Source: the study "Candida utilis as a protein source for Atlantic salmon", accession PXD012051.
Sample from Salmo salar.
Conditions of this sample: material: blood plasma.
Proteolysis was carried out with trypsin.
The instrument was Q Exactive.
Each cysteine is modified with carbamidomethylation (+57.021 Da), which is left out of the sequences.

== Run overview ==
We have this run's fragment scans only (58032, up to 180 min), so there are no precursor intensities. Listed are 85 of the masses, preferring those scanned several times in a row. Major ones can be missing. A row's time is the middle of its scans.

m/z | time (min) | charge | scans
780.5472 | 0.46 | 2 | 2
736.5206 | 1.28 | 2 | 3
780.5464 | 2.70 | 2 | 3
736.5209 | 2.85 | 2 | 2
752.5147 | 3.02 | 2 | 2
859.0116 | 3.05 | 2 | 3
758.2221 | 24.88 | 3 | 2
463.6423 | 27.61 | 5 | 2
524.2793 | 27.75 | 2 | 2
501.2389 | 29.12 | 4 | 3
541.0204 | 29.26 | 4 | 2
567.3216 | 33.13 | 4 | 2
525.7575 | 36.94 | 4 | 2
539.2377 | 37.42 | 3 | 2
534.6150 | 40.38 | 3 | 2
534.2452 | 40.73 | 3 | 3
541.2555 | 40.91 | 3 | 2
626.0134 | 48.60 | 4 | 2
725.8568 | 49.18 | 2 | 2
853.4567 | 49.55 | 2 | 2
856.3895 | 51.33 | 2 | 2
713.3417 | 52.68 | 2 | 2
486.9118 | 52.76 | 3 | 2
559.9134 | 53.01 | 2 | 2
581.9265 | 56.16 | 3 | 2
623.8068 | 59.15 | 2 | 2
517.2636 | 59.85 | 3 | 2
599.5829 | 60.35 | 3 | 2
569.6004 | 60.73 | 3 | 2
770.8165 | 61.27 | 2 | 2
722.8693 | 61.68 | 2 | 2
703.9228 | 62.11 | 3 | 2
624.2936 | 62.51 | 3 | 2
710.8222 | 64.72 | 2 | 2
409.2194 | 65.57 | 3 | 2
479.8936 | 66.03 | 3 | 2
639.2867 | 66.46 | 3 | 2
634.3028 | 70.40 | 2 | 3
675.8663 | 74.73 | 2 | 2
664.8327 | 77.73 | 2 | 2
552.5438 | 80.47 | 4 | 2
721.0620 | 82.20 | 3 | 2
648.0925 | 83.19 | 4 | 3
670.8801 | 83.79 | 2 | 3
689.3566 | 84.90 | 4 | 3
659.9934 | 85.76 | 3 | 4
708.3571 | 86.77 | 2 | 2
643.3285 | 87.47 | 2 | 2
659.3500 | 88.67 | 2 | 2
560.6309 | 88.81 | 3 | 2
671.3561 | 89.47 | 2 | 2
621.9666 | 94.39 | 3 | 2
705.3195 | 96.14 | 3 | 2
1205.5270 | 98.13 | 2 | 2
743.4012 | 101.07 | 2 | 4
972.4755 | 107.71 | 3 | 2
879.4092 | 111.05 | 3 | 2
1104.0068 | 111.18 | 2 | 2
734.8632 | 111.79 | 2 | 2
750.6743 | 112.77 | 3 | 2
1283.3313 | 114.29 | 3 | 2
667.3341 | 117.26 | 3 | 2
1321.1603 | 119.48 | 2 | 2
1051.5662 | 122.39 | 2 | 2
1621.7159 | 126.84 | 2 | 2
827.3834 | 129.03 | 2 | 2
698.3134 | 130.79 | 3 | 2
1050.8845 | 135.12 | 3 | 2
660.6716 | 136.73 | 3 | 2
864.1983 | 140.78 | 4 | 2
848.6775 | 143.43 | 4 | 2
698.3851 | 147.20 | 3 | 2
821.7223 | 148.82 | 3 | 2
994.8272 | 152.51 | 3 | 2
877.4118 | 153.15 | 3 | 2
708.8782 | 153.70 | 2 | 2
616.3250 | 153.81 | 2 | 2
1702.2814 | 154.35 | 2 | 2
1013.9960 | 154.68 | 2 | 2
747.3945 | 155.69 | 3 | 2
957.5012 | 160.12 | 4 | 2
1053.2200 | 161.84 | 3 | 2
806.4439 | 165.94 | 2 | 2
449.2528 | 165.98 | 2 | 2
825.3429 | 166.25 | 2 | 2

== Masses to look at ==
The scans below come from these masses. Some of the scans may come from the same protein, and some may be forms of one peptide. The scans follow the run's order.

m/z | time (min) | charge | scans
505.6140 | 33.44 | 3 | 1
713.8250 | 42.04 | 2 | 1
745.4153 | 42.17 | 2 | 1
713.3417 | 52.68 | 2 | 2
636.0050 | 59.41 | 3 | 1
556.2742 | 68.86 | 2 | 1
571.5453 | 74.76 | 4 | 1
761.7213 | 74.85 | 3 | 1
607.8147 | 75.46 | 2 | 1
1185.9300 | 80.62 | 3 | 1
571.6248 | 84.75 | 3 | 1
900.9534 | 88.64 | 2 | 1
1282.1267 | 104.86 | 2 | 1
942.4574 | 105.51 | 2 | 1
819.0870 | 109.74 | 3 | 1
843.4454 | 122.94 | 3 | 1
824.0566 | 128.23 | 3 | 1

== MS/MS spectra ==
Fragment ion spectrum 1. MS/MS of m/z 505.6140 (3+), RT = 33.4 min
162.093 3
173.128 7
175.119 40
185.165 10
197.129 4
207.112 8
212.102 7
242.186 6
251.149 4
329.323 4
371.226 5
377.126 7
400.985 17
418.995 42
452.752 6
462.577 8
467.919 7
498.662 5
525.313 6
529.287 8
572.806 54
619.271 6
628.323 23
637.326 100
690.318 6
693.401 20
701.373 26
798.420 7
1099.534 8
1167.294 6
Shortlist: {"LKESLEQLRQDR": "fairly high, 90%"}
Ion assignments:
y1: 175.119
b2: 242.186
b3: 371.226
y11^3: 467.919
y8^2: 529.287
y9^2: 572.806
y10-18^2: 628.323
y10^2: 637.326
y11^2: 701.373
y6-17: 798.420

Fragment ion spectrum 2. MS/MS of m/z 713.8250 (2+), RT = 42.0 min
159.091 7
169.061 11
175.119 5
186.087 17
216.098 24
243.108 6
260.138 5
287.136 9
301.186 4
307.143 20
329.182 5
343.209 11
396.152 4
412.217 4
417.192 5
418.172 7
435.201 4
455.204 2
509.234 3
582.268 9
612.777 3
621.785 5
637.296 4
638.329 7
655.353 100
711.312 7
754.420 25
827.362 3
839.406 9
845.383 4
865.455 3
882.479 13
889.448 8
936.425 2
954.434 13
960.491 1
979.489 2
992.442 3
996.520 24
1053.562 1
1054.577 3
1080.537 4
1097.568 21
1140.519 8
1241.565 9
Shortlist: {"GQTWDKEFQCK": "high, 99%"}
Ion assignments:
imm(W): 159.091
b2-17: 169.061
b2: 186.087
b3: 287.136
y2: 307.143
y3-18: 417.192
y3-17: 418.172
y3: 435.201
b4-18: 455.204
y4: 582.268
y9-17^2: 612.777
y5: 711.312
b7-18: 827.362
y6: 839.406
b7: 845.383
y7-18: 936.425
y7: 954.434
b8: 992.442
y8: 1140.519
y9: 1241.565
Looks chimeric with: SGALTNQVPNTPAR [z=2] - y1 175.119, b3 216.098, b4 329.182, y3 343.209, y6 655.353, y7 754.420, y8 882.479, y9 996.520, y10 1097.568

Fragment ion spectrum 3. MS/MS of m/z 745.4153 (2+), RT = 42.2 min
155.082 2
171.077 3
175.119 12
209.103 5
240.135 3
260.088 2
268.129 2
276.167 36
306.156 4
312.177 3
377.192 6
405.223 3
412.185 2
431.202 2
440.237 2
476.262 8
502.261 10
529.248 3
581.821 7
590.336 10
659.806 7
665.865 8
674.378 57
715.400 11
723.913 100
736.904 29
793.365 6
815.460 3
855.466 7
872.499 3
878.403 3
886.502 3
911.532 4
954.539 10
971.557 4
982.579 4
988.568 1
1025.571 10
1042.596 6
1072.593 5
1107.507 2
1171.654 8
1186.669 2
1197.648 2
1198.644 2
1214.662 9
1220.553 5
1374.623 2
Shortlist: no confident match

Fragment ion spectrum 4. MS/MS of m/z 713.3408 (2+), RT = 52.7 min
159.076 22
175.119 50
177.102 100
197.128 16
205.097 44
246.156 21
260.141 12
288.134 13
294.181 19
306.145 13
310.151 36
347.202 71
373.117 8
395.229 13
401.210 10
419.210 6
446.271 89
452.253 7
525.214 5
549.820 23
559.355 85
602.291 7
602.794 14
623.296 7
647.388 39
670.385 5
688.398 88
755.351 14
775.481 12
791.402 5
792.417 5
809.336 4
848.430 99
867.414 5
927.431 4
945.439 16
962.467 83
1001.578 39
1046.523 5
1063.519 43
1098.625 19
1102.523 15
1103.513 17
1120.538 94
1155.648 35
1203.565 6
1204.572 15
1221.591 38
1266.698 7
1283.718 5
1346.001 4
Shortlist: {"GFTGTNCEIVTAR": "high, 99%"}
Ion assignments:
internal-TG: 159.076
y1: 175.119
a2: 177.102
b2: 205.097
y2: 246.156
b3-18: 288.134
b3: 306.145
y3: 347.202
y4: 446.271
y5: 559.355
y11-18^2: 602.291
y6-18: 670.385
y6: 688.398
y7: 848.430
y8-17: 945.439
y8: 962.467
y9: 1063.519
y10-18: 1102.523
y10-17: 1103.513
y10: 1120.538
y11-17: 1204.572
y11: 1221.591

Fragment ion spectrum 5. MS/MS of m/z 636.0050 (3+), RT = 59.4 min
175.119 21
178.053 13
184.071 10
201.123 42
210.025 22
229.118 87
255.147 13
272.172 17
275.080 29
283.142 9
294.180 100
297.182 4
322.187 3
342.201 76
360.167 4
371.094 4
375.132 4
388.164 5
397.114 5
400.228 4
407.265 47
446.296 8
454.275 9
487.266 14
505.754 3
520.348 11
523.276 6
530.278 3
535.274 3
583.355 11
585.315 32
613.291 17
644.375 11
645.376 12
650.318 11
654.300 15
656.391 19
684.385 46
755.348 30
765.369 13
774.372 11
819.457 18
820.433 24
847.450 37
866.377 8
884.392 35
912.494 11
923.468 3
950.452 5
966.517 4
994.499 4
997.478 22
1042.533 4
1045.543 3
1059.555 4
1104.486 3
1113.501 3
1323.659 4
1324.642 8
Shortlist: {"RPLSMVYFNSQHSIVK": "high, 99%"}
Ion assignments:
b3-18^2: 175.119
y4: 446.296
b4: 454.275
y9^2: 530.278
y5: 583.355
b5: 585.315
a6: 656.391
b6: 684.385
b13-18^2: 765.369
b13^2: 774.372
a7: 819.457
b7: 847.450
y8: 912.494
y9-17: 1042.533
y9: 1059.555
b11: 1323.659
Looks chimeric with: CNIETAFTCR [z=2] - b2 275.080, b3 388.164, y5 654.300, y6 755.348, y7 884.392, y8 997.478

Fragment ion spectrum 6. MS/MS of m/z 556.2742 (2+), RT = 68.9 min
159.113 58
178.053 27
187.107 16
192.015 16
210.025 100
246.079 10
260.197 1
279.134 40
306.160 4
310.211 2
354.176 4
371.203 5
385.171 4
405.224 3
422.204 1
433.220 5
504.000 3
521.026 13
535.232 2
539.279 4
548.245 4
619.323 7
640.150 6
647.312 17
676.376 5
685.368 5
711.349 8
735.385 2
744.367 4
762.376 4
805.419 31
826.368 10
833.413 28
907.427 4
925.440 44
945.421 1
Shortlist: {"SVVDRFEPY": "high, 98%"}
Ion assignments:
a2: 159.113
b2: 187.107
y2: 279.134
internal-VDR: 371.203
internal-RFE: 433.220
internal-DRFE: 548.245
y5: 711.349
a7: 805.419
y6: 826.368
b7: 833.413
y7-18: 907.427
y7: 925.440

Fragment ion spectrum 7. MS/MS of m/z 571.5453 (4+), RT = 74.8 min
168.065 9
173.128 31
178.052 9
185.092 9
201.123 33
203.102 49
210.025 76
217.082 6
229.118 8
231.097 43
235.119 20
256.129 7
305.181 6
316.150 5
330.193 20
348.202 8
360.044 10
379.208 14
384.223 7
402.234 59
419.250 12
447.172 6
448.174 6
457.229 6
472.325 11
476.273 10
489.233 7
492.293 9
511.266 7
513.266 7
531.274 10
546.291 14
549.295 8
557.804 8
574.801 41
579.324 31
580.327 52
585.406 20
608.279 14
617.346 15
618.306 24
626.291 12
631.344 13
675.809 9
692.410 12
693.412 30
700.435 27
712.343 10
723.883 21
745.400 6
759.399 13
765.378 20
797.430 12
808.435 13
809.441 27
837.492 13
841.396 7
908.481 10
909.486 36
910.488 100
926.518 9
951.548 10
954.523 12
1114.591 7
Shortlist: {"HPLYDSQQSLYNHDIALLR": "high, 99%"}
Ion assignments:
b2: 235.119
b3-18: 330.193
b3: 348.202
y7^2: 419.250
y4: 472.325
y8^2: 476.273
b4: 511.266
y9-17^2: 549.295
y9^2: 557.804
y5: 585.406
b5-18: 608.279
b5: 626.291
y6: 700.435
y7: 837.492
y9: 1114.591

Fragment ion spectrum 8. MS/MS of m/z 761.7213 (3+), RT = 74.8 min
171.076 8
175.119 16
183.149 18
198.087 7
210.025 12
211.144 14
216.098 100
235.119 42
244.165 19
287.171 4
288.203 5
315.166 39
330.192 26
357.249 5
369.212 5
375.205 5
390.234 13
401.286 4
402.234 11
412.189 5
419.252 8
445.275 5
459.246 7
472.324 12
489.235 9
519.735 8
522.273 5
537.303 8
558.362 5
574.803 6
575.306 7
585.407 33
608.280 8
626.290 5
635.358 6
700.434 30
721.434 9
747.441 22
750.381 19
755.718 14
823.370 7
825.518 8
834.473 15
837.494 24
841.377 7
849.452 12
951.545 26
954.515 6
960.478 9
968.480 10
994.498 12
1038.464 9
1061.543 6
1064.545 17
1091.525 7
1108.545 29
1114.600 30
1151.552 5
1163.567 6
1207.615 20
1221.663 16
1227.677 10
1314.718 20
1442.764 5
The same neutral mass as scan 7, at another charge and at about the same time. The peaks in common include that scan's b2, b5, y4, y5, y6, y7, y7^2 and y9.
Shortlist: {"HPLYDSQQSLYNHDIALLR": "high, 99%"}
Ion assignments:
y1: 175.119
internal-PL-28: 183.149
internal-SQ-18: 198.087
internal-PL: 211.144
internal-SQ: 216.098
b2: 235.119
y2: 288.203
b3-18: 330.192
y3: 401.286
b7-18^2: 412.189
y7^2: 419.252
y4: 472.324
internal-PLYD: 489.235
b9-18^2: 519.735
y5: 585.407
b5-18: 608.280
b5: 626.290
y6: 700.434
prec-18^3: 755.718
b7-18: 823.370
y7: 837.494
b7: 841.377
y16^2: 968.480
b9-18: 1038.464
y18-18^2: 1064.545
y9: 1114.600
b10-18: 1151.552
y10: 1227.677
y11: 1314.718
y12: 1442.764

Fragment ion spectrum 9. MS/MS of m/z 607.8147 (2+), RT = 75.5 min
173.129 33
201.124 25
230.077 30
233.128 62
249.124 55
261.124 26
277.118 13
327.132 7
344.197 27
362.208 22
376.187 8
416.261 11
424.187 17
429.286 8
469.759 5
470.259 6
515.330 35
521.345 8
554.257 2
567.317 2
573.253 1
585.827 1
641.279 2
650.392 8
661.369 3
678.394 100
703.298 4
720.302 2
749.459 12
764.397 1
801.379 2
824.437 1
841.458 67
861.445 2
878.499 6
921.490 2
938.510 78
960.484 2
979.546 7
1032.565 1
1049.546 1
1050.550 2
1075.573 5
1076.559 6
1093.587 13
Shortlist: {"FEPYYVQIR": "high, 99%"}
Ion assignments:
internal-PY-28: 233.128
a2: 249.124
internal-PY: 261.124
b2: 277.118
internal-YY: 327.132
y3: 416.261
internal-PYY: 424.187
y7^2: 469.759
y7^2 13C: 470.259
y4: 515.330
internal-YYVQ: 554.257
y5-17: 661.369
y5: 678.394
internal-PYYVQI: 764.397
y6-17: 824.437
y6: 841.458
y7-17: 921.490
y7: 938.510
y8-18: 1049.546
y8-18 13C: 1050.550

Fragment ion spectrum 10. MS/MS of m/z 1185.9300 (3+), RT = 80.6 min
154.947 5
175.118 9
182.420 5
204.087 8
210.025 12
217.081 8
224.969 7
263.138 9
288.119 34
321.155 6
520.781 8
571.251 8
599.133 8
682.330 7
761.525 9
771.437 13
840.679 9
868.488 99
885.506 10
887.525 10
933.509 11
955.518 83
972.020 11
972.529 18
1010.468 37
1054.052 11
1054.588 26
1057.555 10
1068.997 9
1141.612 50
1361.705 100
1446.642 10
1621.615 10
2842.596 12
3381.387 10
Shortlist: {"SEAVTQSQLEEVKTQNSDLQAQSVSPPAELSVR": "fairly high, 90%"}
Ion assignments:
y1: 175.118
b2: 217.081
b3: 288.119
y7: 771.437
y8: 868.488
y9: 955.518
y10: 1054.588
y11: 1141.612

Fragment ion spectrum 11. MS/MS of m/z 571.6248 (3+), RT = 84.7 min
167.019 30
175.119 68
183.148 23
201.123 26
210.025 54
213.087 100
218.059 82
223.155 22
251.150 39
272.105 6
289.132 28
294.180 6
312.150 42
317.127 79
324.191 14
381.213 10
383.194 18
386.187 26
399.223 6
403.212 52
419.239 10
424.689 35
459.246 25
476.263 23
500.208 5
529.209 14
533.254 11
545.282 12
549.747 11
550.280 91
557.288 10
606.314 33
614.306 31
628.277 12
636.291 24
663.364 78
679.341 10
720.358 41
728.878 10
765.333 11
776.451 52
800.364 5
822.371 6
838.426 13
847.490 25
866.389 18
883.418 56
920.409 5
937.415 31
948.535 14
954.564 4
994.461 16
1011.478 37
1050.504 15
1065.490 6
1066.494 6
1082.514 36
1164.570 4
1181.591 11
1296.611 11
Shortlist: {"HLPAGCETALLFPMR": "high, 99%"}
Ion assignments:
y1: 175.119
internal-GC: 218.059
a2: 223.155
b2: 251.150
y2-17: 289.132
y3-17: 386.187
y3: 403.212
b4: 419.239
b8-18^2: 424.689
b5: 476.263
y4-17: 533.254
y4: 550.280
b6: 636.291
y5: 663.364
b7: 765.333
y6: 776.451
y7: 847.490
b8: 866.389
b9: 937.415
y8: 948.535
b10: 1050.504

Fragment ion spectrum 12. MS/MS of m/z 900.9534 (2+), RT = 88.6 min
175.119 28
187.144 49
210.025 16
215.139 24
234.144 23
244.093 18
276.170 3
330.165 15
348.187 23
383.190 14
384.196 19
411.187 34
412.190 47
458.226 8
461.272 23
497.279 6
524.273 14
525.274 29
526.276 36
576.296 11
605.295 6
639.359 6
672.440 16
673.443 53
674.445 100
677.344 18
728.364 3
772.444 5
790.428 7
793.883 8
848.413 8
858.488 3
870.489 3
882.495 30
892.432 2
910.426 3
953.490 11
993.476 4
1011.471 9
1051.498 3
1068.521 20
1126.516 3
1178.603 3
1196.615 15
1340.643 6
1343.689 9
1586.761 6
Shortlist: {"TIDQFKDYITDLNSK": "high, 99%"}
Ion assignments:
a2: 187.144
b2: 215.139
y2: 234.144
b3: 330.165
y3: 348.187
b4: 458.226
y4: 461.272
y5: 576.296
b5: 605.295
y6: 677.344
y7: 790.428
y13^2: 793.883
b7: 848.413
prec-17^2: 892.432
y8: 953.490
b8-18: 993.476
b8: 1011.471
y9-17: 1051.498
y9: 1068.521
y10-18: 1178.603
y10: 1196.615
b11: 1340.643
y11: 1343.689
y13: 1586.761

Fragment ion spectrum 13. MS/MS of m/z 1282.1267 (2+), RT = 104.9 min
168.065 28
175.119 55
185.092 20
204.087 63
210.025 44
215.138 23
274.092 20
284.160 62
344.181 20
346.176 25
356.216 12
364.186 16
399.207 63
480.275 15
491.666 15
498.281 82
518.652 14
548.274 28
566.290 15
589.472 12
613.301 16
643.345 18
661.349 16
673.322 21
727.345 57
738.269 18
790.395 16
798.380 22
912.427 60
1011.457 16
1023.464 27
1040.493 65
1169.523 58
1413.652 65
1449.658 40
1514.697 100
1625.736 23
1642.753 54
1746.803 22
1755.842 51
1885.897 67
Shortlist: {"TTVYTLELQTMLEQNANDVSHR": "high, 99%"}
Ion assignments:
y1: 175.119
b2-18: 185.092
internal-TL: 215.138
b3-18: 284.160
internal-TLE: 344.181
internal-TML: 346.176
internal-LEL: 356.216
internal-TVY: 364.186
y3: 399.207
y4-18: 480.275
y4: 498.281
b5-18: 548.274
b5: 566.290
y5: 613.301
b6-18: 661.349
y6: 727.345
b7-18: 790.395
y7: 798.380
y8: 912.427
y9-17: 1023.464
y9: 1040.493
y10: 1169.523
y12: 1413.652
y13: 1514.697
y14-17: 1625.736
y14: 1642.753
y15: 1755.842

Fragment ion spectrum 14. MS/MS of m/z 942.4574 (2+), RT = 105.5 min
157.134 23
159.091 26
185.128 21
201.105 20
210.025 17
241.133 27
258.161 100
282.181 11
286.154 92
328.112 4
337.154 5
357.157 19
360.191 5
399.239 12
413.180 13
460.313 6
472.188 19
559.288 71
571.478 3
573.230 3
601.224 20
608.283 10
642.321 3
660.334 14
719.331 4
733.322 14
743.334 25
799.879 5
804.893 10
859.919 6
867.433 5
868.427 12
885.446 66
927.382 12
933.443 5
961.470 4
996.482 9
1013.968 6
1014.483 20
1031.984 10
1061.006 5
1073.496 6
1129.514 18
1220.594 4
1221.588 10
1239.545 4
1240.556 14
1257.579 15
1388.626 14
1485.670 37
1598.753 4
Shortlist: {"WVLPMQDEPQTPWEK": "high, 99%"}
Ion assignments:
imm(W): 159.091
a2: 258.161
b2: 286.154
internal-PMQ: 357.157
b3: 399.239
internal-PWE: 413.180
internal-PMQD: 472.188
y4: 559.288
internal-PMQDE: 601.224
y5-18: 642.321
y5: 660.334
y12^2: 743.334
y13^2: 799.879
y7-18: 867.433
y7-17: 868.427
y7: 885.446
prec-18^2: 933.443
y8-18: 996.482
y8: 1014.483
y9: 1129.514
y10-17: 1240.556
y10: 1257.579
y11: 1388.626
y12: 1485.670
y13: 1598.753

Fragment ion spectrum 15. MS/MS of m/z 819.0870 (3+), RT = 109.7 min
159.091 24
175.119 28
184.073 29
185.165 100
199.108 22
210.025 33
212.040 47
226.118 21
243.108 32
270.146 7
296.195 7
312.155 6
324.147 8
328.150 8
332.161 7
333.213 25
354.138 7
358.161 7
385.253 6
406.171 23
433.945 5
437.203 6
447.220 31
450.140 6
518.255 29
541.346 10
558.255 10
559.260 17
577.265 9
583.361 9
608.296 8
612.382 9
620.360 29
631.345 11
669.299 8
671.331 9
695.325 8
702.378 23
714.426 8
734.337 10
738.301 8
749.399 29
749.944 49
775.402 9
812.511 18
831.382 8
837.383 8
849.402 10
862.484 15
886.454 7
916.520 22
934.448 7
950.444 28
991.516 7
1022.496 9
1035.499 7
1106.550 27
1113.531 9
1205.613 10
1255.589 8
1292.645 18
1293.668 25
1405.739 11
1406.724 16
Shortlist: {"VINDGQWHVISVDELESSISVK via the M+1 peak": "fairly high, 90%"}
Ion assignments:
imm(W): 159.091
a2: 185.165
y3: 333.213
internal-DEL: 358.161
y6: 620.360
y7: 749.399
y8: 862.484
b8: 950.444
y9: 991.516
y10: 1106.550
y11: 1205.613
y12: 1292.645
y13: 1405.739

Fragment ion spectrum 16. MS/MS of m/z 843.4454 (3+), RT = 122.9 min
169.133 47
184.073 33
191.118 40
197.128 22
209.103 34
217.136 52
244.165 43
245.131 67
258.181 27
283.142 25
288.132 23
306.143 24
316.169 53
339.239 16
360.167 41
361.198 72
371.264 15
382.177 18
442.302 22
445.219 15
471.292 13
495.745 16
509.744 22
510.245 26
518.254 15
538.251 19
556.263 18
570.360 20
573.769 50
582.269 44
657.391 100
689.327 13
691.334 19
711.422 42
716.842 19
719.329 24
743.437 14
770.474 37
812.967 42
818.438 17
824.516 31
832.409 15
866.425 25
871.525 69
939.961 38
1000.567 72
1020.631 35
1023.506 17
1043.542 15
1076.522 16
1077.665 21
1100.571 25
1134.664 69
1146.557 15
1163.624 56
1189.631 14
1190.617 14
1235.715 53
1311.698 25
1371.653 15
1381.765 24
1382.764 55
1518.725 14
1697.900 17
Shortlist: {"HAEMLHLGEQFTGGPVIYLLFR": "high, 99%"}
Ion assignments:
b2: 209.103
internal-FTG-18: 288.132
internal-FTG: 306.143
b6^2: 360.167
b8^2: 445.219
b9^2: 509.744
b9^2 13C: 510.245
b10^2: 573.769
b5: 582.269
b12-17^2: 689.327
a6: 691.334
y5: 711.422
b6: 719.329
y6: 824.516
b7: 832.409
y8: 1020.631
y9: 1077.665
y10: 1134.664
b10: 1146.557
y11: 1235.715
y12: 1382.764

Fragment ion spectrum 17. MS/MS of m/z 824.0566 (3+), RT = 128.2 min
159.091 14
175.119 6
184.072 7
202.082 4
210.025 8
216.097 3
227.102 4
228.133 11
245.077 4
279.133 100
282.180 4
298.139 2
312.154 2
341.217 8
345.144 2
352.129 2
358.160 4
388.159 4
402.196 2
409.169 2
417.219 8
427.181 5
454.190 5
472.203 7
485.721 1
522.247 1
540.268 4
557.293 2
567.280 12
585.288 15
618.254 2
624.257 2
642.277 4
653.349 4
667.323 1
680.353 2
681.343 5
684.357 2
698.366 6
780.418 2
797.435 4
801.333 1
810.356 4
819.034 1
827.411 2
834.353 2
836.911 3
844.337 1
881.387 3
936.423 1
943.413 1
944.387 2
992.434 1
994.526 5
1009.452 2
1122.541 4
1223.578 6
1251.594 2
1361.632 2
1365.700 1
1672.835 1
Shortlist: {"SNWYTFPITHTLQAFMDGGQR": "fairly high, 90%"}
Ion assignments:
imm(W): 159.091
y1: 175.119
b2-18: 184.072
b2: 202.082
b3: 388.159
y4: 417.219
y7: 810.356
y15-18^2: 827.411
y8: 881.387
y9: 1009.452
y10: 1122.541
y11: 1223.578

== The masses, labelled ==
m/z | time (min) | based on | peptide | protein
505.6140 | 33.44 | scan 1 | LKESLEQLRQDR | Pentraxin-related protein PTX3 (A0A1S3T2H8)
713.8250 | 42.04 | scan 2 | GQTWDKEFQCK | Scavenger receptor cysteine-rich type 1 protein M130 isoform X1 (A0A1S3M5V7)
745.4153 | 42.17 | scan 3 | unassigned | -
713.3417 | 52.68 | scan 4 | GFTGTNCEIVTAR | f9a
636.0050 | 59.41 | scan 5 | RPLSMVYFNSQHSIVK | Inhibin beta B chain (A0A1S3P1N4)
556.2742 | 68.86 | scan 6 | SVVDRFEPY | apoea
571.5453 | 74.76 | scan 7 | HPLYDSQQSLYNHDIALLR | f9a
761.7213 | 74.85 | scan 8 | HPLYDSQQSLYNHDIALLR | f9a
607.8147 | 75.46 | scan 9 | FEPYYVQIR | apoea
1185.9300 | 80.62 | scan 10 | SEAVTQSQLEEVKTQNSDLQAQSVSPPAELSVR | Scavenger receptor cysteine-rich type 1 protein M130 isoform X1 (A0A1S3M5V7)
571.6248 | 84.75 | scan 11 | HLPAGCETALLFPMR | Pentraxin-related protein PTX3 (A0A1S3T2H8)
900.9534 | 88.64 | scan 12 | TIDQFKDYITDLNSK | apoea
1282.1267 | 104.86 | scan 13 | TTVYTLELQTMLEQNANDVSHR | apoea
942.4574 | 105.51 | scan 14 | WVLPMQDEPQTPWEK | apoea
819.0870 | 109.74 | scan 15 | VINDGQWHVISVDELESSISVK via the M+1 peak | pros1
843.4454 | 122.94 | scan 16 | HAEMLHLGEQFTGGPVIYLLFR | pros1
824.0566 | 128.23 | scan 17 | SNWYTFPITHTLQAFMDGGQR | Inhibin beta B chain (A0A1S3P1N4)

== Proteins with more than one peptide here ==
- Scans 1 and 11: 2 peptides of Pentraxin-related protein PTX3 (LOC106613249, A0A1S3T2H8). These scans cover residues 130-141 and 234-248 of its 457 residues.
- Scans 2 and 10: 2 peptides of Scavenger receptor cysteine-rich type 1 protein M130 isoform X1 (LOC106570622, A0A1S3M5V7). These scans cover residues 86-118 and 388-398 of its 527 residues.
- Scans 4, 7 and 8: 2 peptides of Coagulation factor IX (f9a, A0A1S3STQ4). These scans cover residues 137-149 and 326-344 of its 496 residues.
- Scans 5 and 17: 2 peptides of Inhibin beta B chain (LOC106582672, A0A1S3P1N4). These scans cover residues 227-247 and 387-402 of its 416 residues.
- Scans 6, 9, 12, 13 and 14: 5 peptides of Apolipoprotein Ea (apoea, A0A1S3M355). These scans cover residues 19-48, 120-141 and 181-194 of its 270 residues.
- Scans 15 and 16: 2 peptides of Vitamin K-dependent protein S (pros1, A0ABM3D9X1). These scans cover residues 298-319 and 379-400 of its 685 residues.